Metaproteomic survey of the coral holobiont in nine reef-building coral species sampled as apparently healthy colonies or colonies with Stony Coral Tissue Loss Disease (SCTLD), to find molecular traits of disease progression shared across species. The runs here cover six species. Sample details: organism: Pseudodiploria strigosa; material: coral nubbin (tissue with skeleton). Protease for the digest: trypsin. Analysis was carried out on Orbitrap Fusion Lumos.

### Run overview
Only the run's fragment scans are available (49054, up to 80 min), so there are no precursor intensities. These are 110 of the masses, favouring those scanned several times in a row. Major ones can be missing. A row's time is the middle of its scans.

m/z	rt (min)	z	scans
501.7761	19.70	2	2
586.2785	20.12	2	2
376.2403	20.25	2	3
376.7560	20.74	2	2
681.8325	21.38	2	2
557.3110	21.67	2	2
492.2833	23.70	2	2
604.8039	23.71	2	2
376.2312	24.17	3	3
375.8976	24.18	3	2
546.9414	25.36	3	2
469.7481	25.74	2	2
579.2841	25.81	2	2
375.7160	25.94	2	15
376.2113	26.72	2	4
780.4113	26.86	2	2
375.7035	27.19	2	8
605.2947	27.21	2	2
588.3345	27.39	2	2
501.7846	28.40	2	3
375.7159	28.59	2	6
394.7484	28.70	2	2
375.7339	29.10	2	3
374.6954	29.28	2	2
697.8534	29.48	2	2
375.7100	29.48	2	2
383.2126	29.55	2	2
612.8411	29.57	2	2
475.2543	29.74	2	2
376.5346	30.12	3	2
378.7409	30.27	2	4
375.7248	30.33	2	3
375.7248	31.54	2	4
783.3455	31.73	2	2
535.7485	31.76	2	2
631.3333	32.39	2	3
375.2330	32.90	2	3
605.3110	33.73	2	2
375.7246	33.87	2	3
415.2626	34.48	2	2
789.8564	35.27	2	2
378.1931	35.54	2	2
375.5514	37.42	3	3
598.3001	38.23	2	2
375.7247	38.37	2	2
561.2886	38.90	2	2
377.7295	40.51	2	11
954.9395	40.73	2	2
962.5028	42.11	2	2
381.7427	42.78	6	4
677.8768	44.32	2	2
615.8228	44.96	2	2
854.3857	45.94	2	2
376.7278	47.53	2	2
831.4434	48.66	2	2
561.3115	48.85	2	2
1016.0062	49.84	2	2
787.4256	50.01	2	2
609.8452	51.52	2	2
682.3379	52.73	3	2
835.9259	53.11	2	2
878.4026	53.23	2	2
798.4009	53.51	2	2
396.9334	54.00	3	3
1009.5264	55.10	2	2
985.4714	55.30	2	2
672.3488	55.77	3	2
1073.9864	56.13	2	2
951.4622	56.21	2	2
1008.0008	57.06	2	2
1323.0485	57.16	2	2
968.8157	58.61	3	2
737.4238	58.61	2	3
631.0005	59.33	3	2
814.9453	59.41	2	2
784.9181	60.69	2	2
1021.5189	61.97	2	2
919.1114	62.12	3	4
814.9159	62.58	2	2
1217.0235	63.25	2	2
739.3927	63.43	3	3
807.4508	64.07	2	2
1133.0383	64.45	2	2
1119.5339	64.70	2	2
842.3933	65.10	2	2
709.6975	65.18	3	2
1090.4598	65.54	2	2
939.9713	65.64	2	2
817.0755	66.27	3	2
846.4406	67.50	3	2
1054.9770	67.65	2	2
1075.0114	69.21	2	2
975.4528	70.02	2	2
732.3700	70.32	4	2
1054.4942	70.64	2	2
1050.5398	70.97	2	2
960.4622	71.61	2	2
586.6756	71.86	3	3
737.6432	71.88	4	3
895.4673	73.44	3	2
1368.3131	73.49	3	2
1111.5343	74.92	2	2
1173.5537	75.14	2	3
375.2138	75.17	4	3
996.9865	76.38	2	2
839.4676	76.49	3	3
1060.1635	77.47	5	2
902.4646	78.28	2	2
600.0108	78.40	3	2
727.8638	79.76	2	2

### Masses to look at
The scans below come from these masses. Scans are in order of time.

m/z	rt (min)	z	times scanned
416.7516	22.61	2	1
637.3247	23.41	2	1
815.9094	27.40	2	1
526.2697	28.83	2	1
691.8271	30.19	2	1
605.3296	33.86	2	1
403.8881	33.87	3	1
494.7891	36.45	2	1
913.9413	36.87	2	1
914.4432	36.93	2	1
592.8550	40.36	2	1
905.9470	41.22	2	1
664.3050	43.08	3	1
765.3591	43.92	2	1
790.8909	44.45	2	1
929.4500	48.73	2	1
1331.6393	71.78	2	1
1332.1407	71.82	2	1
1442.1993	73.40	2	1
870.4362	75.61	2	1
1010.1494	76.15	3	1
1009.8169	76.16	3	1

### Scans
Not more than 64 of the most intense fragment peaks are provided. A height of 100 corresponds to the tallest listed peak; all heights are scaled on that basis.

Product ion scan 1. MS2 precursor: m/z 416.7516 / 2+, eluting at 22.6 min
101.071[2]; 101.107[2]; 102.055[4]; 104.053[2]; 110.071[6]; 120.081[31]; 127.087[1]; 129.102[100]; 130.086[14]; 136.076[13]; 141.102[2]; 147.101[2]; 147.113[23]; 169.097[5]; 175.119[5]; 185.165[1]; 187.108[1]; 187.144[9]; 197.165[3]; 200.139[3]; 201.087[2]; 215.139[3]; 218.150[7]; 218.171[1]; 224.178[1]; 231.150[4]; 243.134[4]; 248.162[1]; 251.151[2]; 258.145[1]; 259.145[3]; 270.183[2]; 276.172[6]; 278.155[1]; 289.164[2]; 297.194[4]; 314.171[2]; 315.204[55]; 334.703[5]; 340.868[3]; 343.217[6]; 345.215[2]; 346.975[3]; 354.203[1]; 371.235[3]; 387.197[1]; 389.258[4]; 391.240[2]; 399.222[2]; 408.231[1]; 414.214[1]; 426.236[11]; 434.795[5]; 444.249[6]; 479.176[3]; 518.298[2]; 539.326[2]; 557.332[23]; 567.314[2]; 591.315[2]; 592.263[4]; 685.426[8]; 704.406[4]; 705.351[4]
Marked peaks:
mz,ion
147.11,y1 +K
218.15,y2 +A
315.20,y3 +P
444.25,y4 +E
557.33,y5 +L
704.41,y6 +F
276.17,b2 +KF
389.26,b3 +L
518.30,b4 +E
129.10,y1-H2O
130.09,y1-NH3
200.14,y2-H2O
297.19,y3-H2O
426.24,y4-H2O
539.33,y5-H2O
259.15,b2-NH3
101.11,a1
408.23,parent-NH3²⁺
141.10,int PA-CO
169.10,int PA
215.14,int LE-CO
243.13,int LE
102.06,imm. E
120.08,imm. F
Best match: KFLEPAK, confident

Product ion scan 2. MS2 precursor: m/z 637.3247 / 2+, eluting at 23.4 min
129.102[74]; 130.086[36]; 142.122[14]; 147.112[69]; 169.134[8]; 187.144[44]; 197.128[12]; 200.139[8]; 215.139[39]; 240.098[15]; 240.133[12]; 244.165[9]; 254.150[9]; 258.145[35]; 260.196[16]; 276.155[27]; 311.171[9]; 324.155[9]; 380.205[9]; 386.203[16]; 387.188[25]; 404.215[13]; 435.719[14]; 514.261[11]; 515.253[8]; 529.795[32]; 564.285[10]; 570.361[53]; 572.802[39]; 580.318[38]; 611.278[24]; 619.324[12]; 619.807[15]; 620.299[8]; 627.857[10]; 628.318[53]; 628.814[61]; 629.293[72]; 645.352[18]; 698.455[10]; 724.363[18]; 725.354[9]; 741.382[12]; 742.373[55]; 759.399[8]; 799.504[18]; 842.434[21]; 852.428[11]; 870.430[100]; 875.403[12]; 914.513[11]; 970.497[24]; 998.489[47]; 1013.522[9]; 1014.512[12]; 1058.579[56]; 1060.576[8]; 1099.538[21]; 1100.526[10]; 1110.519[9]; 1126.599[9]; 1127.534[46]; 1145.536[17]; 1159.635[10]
Marked peaks:
mz,ion
147.11,y1 +K
276.16,y2 +Q[Deamidated]
404.22,y3 +Q
645.35,y5 +IQ
514.26,b4
629.29,b5 +D
742.37,b6 +I
870.43,b7 +Q
435.72,b7²⁺
998.49,b8 +Q
1127.53,b9 +Q[Deamidated]
129.10,y1-H2O
130.09,y1-NH3
258.15,y2-H2O
386.20,y3-H2O
387.19,y3-NH3
611.28,b5-H2O
724.36,b6-H2O
852.43,b7-H2O
842.43,a7
970.50,a8
1099.54,a9
628.32,parent-H2O²⁺
628.81,parent-NH3²⁺
Best match: RVEEDIQQQ[Deamidated]K, confident

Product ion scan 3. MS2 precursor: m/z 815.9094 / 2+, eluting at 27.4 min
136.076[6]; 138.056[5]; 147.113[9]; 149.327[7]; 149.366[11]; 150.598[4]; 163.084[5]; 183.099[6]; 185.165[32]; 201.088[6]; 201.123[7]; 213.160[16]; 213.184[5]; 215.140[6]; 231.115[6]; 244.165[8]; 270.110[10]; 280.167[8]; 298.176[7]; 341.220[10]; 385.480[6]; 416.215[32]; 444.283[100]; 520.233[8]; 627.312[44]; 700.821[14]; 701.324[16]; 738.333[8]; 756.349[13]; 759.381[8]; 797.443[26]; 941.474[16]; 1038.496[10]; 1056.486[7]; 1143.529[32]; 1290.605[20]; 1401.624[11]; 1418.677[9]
Marked peaks:
mz,ion
147.11,y1 +K
416.22,y4 +PGD
627.31,y6 +PN
756.35,y7 +E
941.47,y9 +GK
1056.49,y10 +D
1143.53,y11 +S
1290.61,y12 +F
1418.68,y13 +Q
213.16,b2 +IV
341.22,b3 +Q
1038.50,y10-H2O
520.23,y10-NH3²⁺
1401.62,y13-NH3
700.82,y13-H2O²⁺
701.32,y13-NH3²⁺
185.17,a2
270.11,int PGD
Best match: IVQFSDGKEPNPGDK, confident

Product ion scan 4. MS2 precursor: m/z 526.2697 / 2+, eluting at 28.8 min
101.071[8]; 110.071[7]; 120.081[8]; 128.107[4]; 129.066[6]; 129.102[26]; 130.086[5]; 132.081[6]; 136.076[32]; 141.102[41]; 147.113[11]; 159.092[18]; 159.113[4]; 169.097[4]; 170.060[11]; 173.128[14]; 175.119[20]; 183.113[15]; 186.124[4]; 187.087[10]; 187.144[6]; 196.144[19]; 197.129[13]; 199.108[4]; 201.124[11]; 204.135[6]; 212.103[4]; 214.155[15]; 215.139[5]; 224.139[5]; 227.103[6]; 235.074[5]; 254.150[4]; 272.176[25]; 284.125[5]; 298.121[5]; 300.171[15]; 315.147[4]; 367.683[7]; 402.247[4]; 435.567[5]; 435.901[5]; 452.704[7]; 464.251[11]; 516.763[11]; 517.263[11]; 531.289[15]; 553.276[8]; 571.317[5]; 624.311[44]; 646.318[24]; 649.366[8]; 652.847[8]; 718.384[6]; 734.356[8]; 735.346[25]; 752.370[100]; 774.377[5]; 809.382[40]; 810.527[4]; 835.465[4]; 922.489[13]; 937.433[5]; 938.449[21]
Marked peaks:
mz,ion
175.12,y1 +R
553.28,y4 +NTY
624.31,y5 +A
752.37,y6 +Q
938.45,y7 +W
300.17,b2 +IW
734.36,y6-H2O
735.35,y6-NH3
367.68,y6-H2O²⁺
272.18,a2
517.26,parent-H2O²⁺
315.15,int WQ
101.07,imm. Q
136.08,imm. Y
159.09,imm. W
Best match: IWQANTYR, probable

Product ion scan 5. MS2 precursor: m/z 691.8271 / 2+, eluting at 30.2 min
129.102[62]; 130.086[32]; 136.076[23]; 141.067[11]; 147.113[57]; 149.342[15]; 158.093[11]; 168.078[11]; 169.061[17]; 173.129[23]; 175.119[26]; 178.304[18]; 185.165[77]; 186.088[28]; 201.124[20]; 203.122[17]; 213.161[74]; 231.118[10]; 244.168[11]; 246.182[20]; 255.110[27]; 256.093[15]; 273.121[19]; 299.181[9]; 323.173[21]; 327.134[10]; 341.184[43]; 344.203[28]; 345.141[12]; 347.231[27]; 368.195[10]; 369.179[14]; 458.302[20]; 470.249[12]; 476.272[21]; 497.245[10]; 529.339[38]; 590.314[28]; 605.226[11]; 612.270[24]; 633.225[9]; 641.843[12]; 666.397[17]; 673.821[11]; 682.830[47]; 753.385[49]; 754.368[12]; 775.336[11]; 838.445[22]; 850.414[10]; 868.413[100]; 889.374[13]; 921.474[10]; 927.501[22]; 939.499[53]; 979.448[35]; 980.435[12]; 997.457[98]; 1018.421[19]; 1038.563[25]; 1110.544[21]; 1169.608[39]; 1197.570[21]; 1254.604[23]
Marked peaks:
mz,ion
147.11,y1 +K
246.18,y2 +V
347.23,y3 +T
476.27,y4 +E
590.31,y5 +N
753.39,y6 +Y
868.41,y7 +D
997.46,y8 +E
1110.54,y9 +L
1197.57,y10 +S
1254.60,y11 +G
186.09,b2 +QG
273.12,b3 +S
129.10,y1-H2O
130.09,y1-NH3
850.41,y7-H2O
979.45,y8-H2O
980.44,y8-NH3
168.08,b2-H2O
169.06,b2-NH3
255.11,b3-H2O
256.09,b3-NH3
368.20,b4-H2O
369.18,b4-NH3
497.25,b5-H2O
612.27,b6-H2O
775.34,b7-H2O
889.37,b8-H2O
1018.42,b9-H2O
158.09,a2
682.83,parent-H2O²⁺
173.13,int SL-CO
201.12,int SL
327.13,int NET-H2O
345.14,int NET
136.08,imm. Y
Best match: QGSLEDYNETVK, confident

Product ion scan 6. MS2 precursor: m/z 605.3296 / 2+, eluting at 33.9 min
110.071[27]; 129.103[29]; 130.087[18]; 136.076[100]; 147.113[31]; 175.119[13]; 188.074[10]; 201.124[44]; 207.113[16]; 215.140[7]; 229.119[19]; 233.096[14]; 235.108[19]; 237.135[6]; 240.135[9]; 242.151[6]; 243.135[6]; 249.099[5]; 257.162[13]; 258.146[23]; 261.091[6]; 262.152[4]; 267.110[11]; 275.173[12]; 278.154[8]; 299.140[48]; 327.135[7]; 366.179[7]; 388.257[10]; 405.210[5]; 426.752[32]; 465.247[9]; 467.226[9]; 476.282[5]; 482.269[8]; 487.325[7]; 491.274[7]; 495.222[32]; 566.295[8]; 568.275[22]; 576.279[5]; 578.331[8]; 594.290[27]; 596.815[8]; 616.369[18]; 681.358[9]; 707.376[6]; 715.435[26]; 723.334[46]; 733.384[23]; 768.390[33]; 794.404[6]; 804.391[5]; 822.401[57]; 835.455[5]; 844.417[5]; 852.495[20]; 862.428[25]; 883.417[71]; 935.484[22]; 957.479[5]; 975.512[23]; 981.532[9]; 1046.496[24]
Marked peaks:
mz,ion
147.11,y1 +K
275.17,y2 +Q
388.26,y3 +L
487.33,y4 +V
616.37,y5 +E
715.44,y6 +V
852.50,y7 +H
426.75,y7²⁺
981.53,y8 +E
491.27,y8²⁺
229.12,b2 +DL
495.22,b4 +EH
594.29,b5 +V
723.33,b6 +E
822.40,b7 +V
935.48,b8 +L
129.10,y1-H2O
130.09,y1-NH3
257.16,y2-H2O
258.15,y2-NH3
482.27,y8-H2O²⁺
576.28,b5-H2O
804.39,b7-H2O
201.12,a2
467.23,a4
566.30,a5
794.40,a7
596.82,parent-NH3²⁺
215.14,int LE-CO
237.14,int HV
242.15,int LQ
243.14,int LE
249.10,int EH-H2O
267.11,int EH
366.18,int EHV
465.25,int HVEV
110.07,imm. H
Best match: DLEHVEVLQK, confident

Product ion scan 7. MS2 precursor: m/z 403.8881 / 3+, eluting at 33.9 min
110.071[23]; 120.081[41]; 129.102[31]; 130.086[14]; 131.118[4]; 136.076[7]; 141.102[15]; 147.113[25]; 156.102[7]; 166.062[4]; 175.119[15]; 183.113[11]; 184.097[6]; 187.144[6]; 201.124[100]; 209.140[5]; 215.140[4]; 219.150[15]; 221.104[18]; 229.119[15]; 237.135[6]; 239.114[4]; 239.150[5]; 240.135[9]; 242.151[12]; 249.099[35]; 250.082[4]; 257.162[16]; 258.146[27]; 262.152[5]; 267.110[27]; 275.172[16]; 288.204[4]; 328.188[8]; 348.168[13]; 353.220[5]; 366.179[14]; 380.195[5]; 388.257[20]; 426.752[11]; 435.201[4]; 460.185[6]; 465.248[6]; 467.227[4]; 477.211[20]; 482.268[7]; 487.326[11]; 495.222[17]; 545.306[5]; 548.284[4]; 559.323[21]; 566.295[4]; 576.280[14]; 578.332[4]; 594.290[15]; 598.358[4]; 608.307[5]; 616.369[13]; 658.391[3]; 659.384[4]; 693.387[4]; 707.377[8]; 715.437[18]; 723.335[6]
The same neutral mass as scan 6, at another charge and at about the same time. The peaks in common include that scan's b6, y1, y2, y3, y4, y5, y6 and y7²⁺.
Marked peaks:
mz,ion
147.11,y1 +K
275.17,y2 +Q
388.26,y3 +L
487.33,y4 +V
616.37,y5 +E
715.44,y6 +V
426.75,y7²⁺ +H
229.12,b2 +DL
495.22,b4 +EH
594.29,b5 +V
723.34,b6 +E
129.10,y1-H2O
130.09,y1-NH3
257.16,y2-H2O
258.15,y2-NH3
598.36,y5-H2O
482.27,y8-H2O²⁺
477.21,b4-H2O
576.28,b5-H2O
201.12,a2
467.23,a4
566.30,a5
209.14,int HV-CO
237.14,int HV
239.11,int EH-CO
242.15,int LQ
249.10,int EH-H2O
267.11,int EH
328.19,int VEV
348.17,int EHV-H2O
366.18,int EHV
380.20,int LEH
465.25,int HVEV
110.07,imm. H
Best match: DLEHVEVLQK, confident

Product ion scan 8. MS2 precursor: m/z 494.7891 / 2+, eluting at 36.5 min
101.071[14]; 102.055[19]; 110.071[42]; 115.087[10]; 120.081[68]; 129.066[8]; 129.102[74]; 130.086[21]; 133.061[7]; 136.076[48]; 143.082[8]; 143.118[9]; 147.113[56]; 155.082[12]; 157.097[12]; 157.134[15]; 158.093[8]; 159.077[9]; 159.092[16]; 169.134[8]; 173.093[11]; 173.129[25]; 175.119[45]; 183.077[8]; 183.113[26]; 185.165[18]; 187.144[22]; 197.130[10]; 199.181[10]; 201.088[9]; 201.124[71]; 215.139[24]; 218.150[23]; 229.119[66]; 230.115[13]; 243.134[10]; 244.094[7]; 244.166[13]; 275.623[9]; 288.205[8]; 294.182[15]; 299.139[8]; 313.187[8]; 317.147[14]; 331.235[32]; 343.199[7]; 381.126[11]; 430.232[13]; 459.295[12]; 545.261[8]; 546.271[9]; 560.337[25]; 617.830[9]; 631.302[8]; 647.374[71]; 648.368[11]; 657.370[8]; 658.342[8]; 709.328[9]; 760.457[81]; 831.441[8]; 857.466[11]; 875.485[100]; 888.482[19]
Marked peaks:
mz,ion
147.11,y1 +K
218.15,y2 +A
331.24,y3 +L
459.30,y4 +Q
560.34,y5 +T
647.37,y6 +S
760.46,y7 +L
875.49,y8 +D
229.12,b2 +ID
658.34,b6
129.10,y1-H2O
130.09,y1-NH3
857.47,y8-H2O
201.12,a2
230.12,int TQ
313.19,int QLA
317.15,int STQ
343.20,int TQL
430.23,int LSTQ
101.07,imm. Q
Best match: IDLSTQLAK, confident

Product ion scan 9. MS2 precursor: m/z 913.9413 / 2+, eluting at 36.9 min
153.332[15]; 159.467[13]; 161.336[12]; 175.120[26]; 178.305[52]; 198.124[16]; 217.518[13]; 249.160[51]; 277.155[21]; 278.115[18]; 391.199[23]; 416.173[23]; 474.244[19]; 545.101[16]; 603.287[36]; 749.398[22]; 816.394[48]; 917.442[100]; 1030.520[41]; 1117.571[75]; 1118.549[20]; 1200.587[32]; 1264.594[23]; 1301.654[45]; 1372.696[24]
Marked peaks:
mz,ion
175.12,y1 +R
474.24,y4 +NAN
603.29,y5 +E
816.39,y7 +NV
917.44,y8 +T
1030.52,y9 +I
1117.57,y10 +S
1264.59,y11 +M[Oxidation]
277.16,b2 +IY
391.20,b3 +N
1301.65,y12-CH4SO
249.16,a2
278.12,int YN
Best match: IYNATM[Oxidation]SITNVENANR, confident

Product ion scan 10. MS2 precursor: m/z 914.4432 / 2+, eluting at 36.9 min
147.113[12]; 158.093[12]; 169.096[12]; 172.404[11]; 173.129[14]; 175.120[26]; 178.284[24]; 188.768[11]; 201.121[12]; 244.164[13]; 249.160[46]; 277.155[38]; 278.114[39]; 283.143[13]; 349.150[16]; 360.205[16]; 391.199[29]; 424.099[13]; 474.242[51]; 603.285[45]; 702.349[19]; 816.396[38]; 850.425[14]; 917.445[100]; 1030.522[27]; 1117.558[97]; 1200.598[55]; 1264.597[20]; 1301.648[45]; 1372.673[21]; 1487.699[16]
Marked peaks:
mz,ion
175.12,y1 +R
360.21,y3 +AN
474.24,y4 +N
603.29,y5 +E
702.35,y6 +V
816.40,y7 +N
917.45,y8 +T
1030.52,y9 +I
1117.56,y10 +S
1264.60,y11 +M[Oxidation]
277.16,b2 +IY
391.20,b3 +N
158.09,y1-NH3
1200.60,y11-CH4SO
1301.65,y12-CH4SO
249.16,a2
278.11,int YN
349.15,int YNA
Best match: IYNATM[Oxidation]SITNVENANR with an M+1 precursor, confident

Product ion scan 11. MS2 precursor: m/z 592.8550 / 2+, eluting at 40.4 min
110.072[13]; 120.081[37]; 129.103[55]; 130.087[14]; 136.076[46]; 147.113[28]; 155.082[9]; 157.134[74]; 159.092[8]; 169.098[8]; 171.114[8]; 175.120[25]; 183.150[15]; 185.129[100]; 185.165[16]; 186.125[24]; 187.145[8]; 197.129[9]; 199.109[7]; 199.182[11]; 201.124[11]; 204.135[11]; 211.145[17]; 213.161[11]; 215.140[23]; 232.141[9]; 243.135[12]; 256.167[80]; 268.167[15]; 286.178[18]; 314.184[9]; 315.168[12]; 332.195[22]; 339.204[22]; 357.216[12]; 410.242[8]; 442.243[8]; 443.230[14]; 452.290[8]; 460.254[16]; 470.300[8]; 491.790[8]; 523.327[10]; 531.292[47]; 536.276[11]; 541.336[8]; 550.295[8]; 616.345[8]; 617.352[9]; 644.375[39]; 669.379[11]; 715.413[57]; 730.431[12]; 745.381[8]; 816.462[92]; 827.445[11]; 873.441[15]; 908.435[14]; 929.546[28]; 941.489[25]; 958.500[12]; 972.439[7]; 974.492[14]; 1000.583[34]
Marked peaks:
mz,ion
147.11,y1 +K
204.14,y2 +G
332.20,y3 +Q
460.25,y4 +Q
531.29,y5 +A
644.38,y6 +L
715.41,y7 +A
816.46,y8 +T
929.55,y9 +L
1000.58,y10 +A
185.13,b2 +AL
256.17,b3 +A
470.30,b5 +LT
541.34,b6 +A
129.10,y1-H2O
130.09,y1-NH3
186.13,y2-H2O
314.18,y3-H2O
315.17,y3-NH3
442.24,y4-H2O
443.23,y4-NH3
491.79,y10-H2O²⁺
452.29,b5-H2O
523.33,b6-H2O
157.13,a2
187.15,int LT-CO
197.13,int LT-H2O
215.14,int LT
268.17,int ALT-H2O
286.18,int ALT
357.22,int ALTA
Best match: ALALTALAQQGK, confident

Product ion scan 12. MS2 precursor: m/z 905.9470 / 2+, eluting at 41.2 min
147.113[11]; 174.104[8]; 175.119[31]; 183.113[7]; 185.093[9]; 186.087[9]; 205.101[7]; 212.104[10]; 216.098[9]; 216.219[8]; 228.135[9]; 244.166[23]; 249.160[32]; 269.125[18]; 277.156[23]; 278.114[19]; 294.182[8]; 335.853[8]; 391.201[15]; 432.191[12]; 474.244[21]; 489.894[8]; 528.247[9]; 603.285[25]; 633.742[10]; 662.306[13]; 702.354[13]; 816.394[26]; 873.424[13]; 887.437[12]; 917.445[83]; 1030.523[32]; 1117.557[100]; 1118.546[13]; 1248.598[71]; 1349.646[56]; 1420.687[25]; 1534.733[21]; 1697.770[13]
Compared with scan 9, this peptide measures about 15.99 Da lighter. Recurring here: scan 9's b3, y1, y4, y5, y7, y8, y9 and y10. Shifted by that mass: that scan's y11 to 1248.60.
Marked peaks:
mz,ion
175.12,y1 +R
474.24,y4 +NAN
603.29,y5 +E
702.35,y6 +V
816.39,y7 +N
917.45,y8 +T
1030.52,y9 +I
1117.56,y10 +S
1248.60,y11 +M
1349.65,y12 +T
1420.69,y13 +A
1534.73,y14 +N
1697.77,y15 +Y
277.16,b2 +IY
391.20,b3 +N
249.16,a2
186.09,int NA
216.10,int TN
278.11,int YN
Best match: IYNATMSITNVENANR, confident

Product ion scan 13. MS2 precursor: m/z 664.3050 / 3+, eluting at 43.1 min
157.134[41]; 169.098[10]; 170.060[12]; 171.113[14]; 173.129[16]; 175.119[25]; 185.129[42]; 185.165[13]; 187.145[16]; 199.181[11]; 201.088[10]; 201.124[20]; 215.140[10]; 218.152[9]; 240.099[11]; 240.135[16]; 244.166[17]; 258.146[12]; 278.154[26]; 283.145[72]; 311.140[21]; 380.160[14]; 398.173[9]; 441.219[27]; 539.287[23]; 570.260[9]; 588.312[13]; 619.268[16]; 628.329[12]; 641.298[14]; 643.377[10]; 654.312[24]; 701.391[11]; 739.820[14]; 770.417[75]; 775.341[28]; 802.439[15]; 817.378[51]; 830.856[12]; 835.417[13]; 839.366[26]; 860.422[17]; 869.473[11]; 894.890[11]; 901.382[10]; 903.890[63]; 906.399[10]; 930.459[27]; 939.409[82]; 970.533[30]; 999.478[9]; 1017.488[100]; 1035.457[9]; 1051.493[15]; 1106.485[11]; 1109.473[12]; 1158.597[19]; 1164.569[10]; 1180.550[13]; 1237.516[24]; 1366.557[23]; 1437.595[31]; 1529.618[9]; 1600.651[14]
Marked peaks:
mz,ion
278.15,y2 +MK
441.22,y3 +Y
570.26,y4 +E
641.30,y5 +A
901.38,y7 +EM
739.82,y11²⁺
775.34,y12²⁺ +A
839.37,y13²⁺ +Q
903.89,y14²⁺ +E
939.41,y15²⁺ +A
185.13,b2 +LA
830.86,y13-NH3²⁺
894.89,y14-H2O²⁺
157.13,a2
Best match: LAEQAERYEEMAEYMK, confident

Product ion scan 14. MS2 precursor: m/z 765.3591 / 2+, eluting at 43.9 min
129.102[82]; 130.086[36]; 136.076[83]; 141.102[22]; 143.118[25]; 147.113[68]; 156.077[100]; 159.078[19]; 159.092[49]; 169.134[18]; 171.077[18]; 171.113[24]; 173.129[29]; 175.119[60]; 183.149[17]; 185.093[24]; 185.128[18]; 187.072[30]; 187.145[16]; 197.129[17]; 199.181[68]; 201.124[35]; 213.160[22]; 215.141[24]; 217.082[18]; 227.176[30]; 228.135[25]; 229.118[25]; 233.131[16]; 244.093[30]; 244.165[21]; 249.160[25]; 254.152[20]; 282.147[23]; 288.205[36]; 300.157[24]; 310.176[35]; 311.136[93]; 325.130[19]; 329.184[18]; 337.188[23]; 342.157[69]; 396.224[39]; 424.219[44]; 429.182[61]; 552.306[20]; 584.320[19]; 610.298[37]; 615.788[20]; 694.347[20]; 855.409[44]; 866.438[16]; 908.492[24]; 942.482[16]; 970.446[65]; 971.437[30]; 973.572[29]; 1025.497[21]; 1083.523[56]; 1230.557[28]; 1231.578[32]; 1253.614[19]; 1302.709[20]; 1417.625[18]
Marked peaks:
mz,ion
147.11,y1 +K
310.18,y2 +Y
552.31,y4 +EL
855.41,y7 +SSE
970.45,y8 +D
1083.52,y9 +L
1230.56,y10 +M[Oxidation]
615.79,y10²⁺
187.07,b2 +EG
300.16,b3 +L
129.10,y1-H2O
130.09,y1-NH3
282.15,b3-H2O
429.18,b4-H2O
159.08,a2
136.08,imm. Y
Best match: EGLM[Oxidation]LDSSEELYK, confident

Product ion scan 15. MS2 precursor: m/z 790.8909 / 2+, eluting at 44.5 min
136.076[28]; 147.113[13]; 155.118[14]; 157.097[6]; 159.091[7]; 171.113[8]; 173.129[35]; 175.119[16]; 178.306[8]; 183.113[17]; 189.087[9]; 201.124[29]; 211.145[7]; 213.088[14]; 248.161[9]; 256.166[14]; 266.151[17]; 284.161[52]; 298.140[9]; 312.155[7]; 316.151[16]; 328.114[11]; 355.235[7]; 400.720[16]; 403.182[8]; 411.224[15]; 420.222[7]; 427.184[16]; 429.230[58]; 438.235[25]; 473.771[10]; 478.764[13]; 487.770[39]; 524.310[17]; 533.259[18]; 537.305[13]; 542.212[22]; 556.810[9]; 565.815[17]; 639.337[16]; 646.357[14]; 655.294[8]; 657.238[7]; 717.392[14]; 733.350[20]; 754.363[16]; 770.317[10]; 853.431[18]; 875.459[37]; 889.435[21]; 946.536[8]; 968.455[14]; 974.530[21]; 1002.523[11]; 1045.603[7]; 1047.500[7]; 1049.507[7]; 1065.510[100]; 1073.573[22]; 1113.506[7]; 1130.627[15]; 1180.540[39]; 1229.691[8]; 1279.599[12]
Marked peaks:
mz,ion
147.11,y1 +K
248.16,y2 +T
411.22,y3 +Y
524.31,y4 +L
639.34,y5 +D
754.36,y6 +D
853.43,y7 +V
968.46,y8 +D
1065.51,y9 +P
533.26,y9²⁺
1180.54,y10 +D
1279.60,y11 +V
201.12,b2 +LS
1047.50,y9-H2O
183.11,b2-H2O
284.16,b3-H2O
173.13,a2
189.09,int ST
213.09,int DP
298.14,int TVD-H2O
312.16,int VDP
316.15,int TVD
328.11,int DPD
403.18,int STVD
427.18,int VDPD
542.21,int PDVDD
655.29,int PDVDDL
136.08,imm. Y
Best match: LSTVDPDVDDLYTK, confident

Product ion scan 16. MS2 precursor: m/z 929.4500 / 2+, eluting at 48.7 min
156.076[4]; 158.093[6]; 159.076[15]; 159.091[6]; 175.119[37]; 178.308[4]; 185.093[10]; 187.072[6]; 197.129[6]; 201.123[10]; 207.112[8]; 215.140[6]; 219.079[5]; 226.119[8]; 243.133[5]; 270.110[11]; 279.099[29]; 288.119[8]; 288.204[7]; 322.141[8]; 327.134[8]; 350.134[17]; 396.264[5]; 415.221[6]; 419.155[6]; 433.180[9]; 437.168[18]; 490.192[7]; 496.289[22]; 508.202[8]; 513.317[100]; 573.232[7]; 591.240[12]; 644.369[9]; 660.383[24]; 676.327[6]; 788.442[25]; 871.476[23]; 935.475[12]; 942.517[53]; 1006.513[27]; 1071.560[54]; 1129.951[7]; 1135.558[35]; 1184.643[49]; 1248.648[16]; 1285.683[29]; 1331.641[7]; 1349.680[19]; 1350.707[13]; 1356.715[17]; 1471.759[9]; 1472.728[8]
Marked peaks:
mz,ion
175.12,y1 +R
288.20,y2 +I
513.32,y4 +PQ
660.38,y5 +F
788.44,y6 +Q
935.48,y7 +M[Oxidation]
1006.51,y8 +A
1135.56,y9 +E
1248.65,y10 +L
1349.68,y11 +T
159.08,b2 +SA
322.14,b3 +Y
437.17,b4 +D
508.20,b5 +A
158.09,y1-NH3
496.29,y4-NH3
871.48,y7-CH4SO
942.52,y8-CH4SO
1071.56,y9-CH4SO
1184.64,y10-CH4SO
1285.68,y11-CH4SO
1471.76,y13-CH4SO
419.16,b4-H2O
490.19,b5-H2O
591.24,b6-H2O
187.07,int DA
197.13,int TL-H2O
215.14,int TL
219.08,int AM[Oxidation]
226.12,int PQ
243.13,int LE
270.11,int DAT-H2O
279.10,int YD
288.12,int DAT
350.13,int AYD
415.22,int ATLE
Best match: SAYDATLEAM[Oxidation]QFPQIR with an M+1 precursor, confident

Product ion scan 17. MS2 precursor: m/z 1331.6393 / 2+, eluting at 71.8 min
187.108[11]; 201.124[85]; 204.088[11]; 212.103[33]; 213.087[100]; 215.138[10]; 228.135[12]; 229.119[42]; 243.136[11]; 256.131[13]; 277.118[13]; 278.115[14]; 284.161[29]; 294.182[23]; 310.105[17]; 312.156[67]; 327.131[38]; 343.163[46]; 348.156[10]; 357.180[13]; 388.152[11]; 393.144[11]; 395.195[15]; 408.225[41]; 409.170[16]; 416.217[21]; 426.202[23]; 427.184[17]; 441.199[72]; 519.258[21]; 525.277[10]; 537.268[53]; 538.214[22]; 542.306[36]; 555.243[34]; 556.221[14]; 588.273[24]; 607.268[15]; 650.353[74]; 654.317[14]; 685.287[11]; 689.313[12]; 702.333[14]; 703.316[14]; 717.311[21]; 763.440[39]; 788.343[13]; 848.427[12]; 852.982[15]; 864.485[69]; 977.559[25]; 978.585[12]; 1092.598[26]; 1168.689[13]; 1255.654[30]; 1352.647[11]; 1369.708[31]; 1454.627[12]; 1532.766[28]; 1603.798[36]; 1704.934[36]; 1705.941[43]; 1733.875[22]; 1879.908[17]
Marked peaks:
mz,ion
294.18,y2 +FK
408.23,y3 +N
537.27,y4 +E
650.35,y5 +L
763.44,y6 +L
864.49,y7 +T
977.56,y8 +I
1092.60,y9 +N[Deamidated]
1255.65,y10 +Y
1369.71,y11 +N
1532.77,y12 +Y
1603.80,y13 +A
1879.91,y15 +FE
229.12,b2 +DI
343.16,b3 +N
555.24,b5 +PD
654.32,b6 +V
519.26,y4-H2O
538.21,b5-NH3
201.12,a2
212.10,int NP
213.09,int PD
215.14,int IT
228.14,int IN
243.14,int LE
277.12,int EF
278.12,int YN
312.16,int PDV
327.13,int NPD
348.16,int FEA
357.18,int LEN
393.14,int NYN[Deamidated]
426.20,int NPDV
441.20,int PDVE
717.31,int PDVEFE
Best match: DINPDVEFEAYNYN[Deamidated]ITLLENFK, confident

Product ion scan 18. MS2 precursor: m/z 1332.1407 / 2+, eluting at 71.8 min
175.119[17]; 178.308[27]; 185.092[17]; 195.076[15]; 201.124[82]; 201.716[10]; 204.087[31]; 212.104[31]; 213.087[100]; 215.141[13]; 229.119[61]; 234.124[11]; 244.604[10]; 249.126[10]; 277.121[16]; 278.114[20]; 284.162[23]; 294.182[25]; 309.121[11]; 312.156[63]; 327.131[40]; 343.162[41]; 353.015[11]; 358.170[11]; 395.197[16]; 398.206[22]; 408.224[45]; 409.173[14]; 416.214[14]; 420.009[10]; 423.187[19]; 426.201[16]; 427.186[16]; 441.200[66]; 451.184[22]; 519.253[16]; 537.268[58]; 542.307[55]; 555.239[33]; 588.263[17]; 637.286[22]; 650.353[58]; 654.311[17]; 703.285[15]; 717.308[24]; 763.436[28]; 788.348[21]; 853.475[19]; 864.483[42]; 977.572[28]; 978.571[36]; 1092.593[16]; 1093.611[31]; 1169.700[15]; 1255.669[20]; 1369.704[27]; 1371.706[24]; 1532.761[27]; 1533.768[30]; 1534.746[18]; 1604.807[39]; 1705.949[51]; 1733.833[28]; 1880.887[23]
Marked peaks:
mz,ion
294.18,y2 +FK
408.22,y3 +N
537.27,y4 +E
650.35,y5 +L
763.44,y6 +L
864.48,y7 +T
977.57,y8 +I
1092.59,y9 +N[Deamidated]
1255.67,y10 +Y
1369.70,y11 +N
1532.76,y12 +Y
229.12,b2 +DI
343.16,b3 +N
555.24,b5 +PD
654.31,b6 +V
519.25,y4-H2O
423.19,b4-NH3
637.29,b6-NH3
201.12,a2
312.16,int PDV
327.13,int NPD
426.20,int NPDV
441.20,int PDVE
717.31,int PDVEFE
978.57,y8 M+1
1533.77,y12 M+1
Best match: DINPDVEFEAYNYN[Deamidated]ITLLENFK with an M+1 precursor, probable

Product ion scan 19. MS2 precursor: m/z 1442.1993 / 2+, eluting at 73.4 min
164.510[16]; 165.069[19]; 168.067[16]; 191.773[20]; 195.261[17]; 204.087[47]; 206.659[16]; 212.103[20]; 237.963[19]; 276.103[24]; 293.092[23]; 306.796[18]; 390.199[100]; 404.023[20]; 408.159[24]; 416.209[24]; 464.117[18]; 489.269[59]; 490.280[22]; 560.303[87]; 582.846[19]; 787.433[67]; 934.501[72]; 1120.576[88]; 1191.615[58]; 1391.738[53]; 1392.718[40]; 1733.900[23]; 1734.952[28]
Marked peaks:
mz,ion
390.20,y4
489.27,y5 +V
1391.74,y13
276.10,b2 +M[Oxidation]Q
212.10,b2-CH4SO
Best match: M[Oxidation]QDQDDDATLTQLALAWFNLSVGGEK with an M+1 precursor, possible

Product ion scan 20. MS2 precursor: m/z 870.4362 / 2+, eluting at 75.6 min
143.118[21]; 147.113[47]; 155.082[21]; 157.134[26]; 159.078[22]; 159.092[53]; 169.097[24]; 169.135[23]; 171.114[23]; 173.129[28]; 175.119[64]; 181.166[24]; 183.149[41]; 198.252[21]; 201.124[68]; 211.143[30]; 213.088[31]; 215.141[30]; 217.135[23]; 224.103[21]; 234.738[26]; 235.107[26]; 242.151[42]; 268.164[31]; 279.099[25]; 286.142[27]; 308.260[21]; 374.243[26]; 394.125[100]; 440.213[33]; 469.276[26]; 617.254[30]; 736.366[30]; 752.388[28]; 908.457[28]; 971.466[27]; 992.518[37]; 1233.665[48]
Marked peaks: nothing assigned
Best match: no reliable match

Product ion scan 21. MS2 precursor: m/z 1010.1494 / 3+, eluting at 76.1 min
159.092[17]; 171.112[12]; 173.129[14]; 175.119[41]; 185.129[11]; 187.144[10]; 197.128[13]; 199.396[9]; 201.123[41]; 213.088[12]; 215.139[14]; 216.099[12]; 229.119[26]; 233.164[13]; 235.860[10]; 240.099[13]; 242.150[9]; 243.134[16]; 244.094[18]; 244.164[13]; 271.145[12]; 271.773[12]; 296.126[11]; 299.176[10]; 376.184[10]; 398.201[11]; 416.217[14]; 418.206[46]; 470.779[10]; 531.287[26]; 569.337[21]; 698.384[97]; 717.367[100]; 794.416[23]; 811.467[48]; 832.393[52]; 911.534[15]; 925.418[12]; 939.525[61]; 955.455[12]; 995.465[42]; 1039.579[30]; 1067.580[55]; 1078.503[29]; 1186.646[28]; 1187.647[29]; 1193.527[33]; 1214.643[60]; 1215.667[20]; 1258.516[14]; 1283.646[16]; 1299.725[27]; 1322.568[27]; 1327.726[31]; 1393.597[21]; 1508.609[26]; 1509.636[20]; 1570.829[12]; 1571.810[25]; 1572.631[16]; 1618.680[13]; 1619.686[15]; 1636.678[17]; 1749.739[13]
Marked peaks:
mz,ion
175.12,y1 +R
418.21,y3 +NE
531.29,y4 +L
717.37,y5 +W
832.39,y6 +D
995.47,y7 +Y
1572.63,y12
569.34,b5
698.38,b6 +Q[Deamidated]
811.47,b7 +L
939.53,b8 +Q
1067.58,b9 +Q
1214.64,b10 +F
1327.73,b11 +I
1570.83,b13 +QD
911.53,a8
185.13,int AL
215.14,int LQ[Deamidated]-CO
216.10,int QD-CO
242.15,int LQ
243.13,int LQ[Deamidated]
244.09,int QD
159.09,imm. W
Best match: LRDALQ[Deamidated]LQQFIQDSEDMYDWLNER with an M+1 precursor, probable

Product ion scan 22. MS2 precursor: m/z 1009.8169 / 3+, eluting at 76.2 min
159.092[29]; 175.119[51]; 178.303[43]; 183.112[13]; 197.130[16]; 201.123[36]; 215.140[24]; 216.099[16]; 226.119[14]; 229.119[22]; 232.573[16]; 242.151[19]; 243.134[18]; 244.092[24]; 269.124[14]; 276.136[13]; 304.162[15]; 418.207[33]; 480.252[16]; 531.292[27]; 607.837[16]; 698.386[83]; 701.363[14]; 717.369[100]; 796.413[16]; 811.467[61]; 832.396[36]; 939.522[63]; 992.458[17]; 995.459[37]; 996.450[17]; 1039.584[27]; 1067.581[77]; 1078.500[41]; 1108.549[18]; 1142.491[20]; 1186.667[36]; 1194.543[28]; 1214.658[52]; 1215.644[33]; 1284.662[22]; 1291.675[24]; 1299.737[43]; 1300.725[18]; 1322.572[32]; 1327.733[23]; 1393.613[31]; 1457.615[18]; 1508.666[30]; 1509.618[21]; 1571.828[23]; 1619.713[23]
Marked peaks:
mz,ion
175.12,y1 +R
304.16,y2 +E
418.21,y3 +N
531.29,y4 +L
717.37,y5 +W
832.40,y6 +D
995.46,y7 +Y
1457.62,y11
698.39,b6
811.47,b7 +L
939.52,b8 +Q
1067.58,b9 +Q
1214.66,b10 +F
607.84,b10²⁺
1327.73,b11 +I
1186.67,a10
1299.74,a11
215.14,int LQ[Deamidated]-CO
216.10,int QD-CO
242.15,int LQ
243.13,int LQ[Deamidated]
244.09,int QD
276.14,int QF
159.09,imm. W
Best match: LRDALQ[Deamidated]LQQFIQDSEDMYDWLNER, probable

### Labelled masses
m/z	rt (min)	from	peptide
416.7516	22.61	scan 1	KFLEPAK
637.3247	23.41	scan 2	RVEEDIQQQ[Deamidated]K
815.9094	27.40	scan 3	IVQFSDGKEPNPGDK
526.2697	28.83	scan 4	IWQANTYR
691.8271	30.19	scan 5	QGSLEDYNETVK
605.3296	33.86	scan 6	DLEHVEVLQK
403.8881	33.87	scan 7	DLEHVEVLQK
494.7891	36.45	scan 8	IDLSTQLAK
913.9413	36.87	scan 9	IYNATM[Oxidation]SITNVENANR
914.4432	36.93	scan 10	IYNATM[Oxidation]SITNVENANR with an M+1 precursor
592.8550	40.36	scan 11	ALALTALAQQGK
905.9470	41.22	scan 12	IYNATMSITNVENANR
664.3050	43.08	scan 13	LAEQAERYEEMAEYMK
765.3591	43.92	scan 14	EGLM[Oxidation]LDSSEELYK
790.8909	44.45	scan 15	LSTVDPDVDDLYTK
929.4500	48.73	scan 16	SAYDATLEAM[Oxidation]QFPQIR with an M+1 precursor
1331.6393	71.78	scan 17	DINPDVEFEAYNYN[Deamidated]ITLLENFK
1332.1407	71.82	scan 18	DINPDVEFEAYNYN[Deamidated]ITLLENFK with an M+1 precursor
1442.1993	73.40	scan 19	M[Oxidation]QDQDDDATLTQLALAWFNLSVGGEK with an M+1 precursor (uncertain)
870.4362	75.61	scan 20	no label
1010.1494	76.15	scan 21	LRDALQ[Deamidated]LQQFIQDSEDMYDWLNER with an M+1 precursor
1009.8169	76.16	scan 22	LRDALQ[Deamidated]LQQFIQDSEDMYDWLNER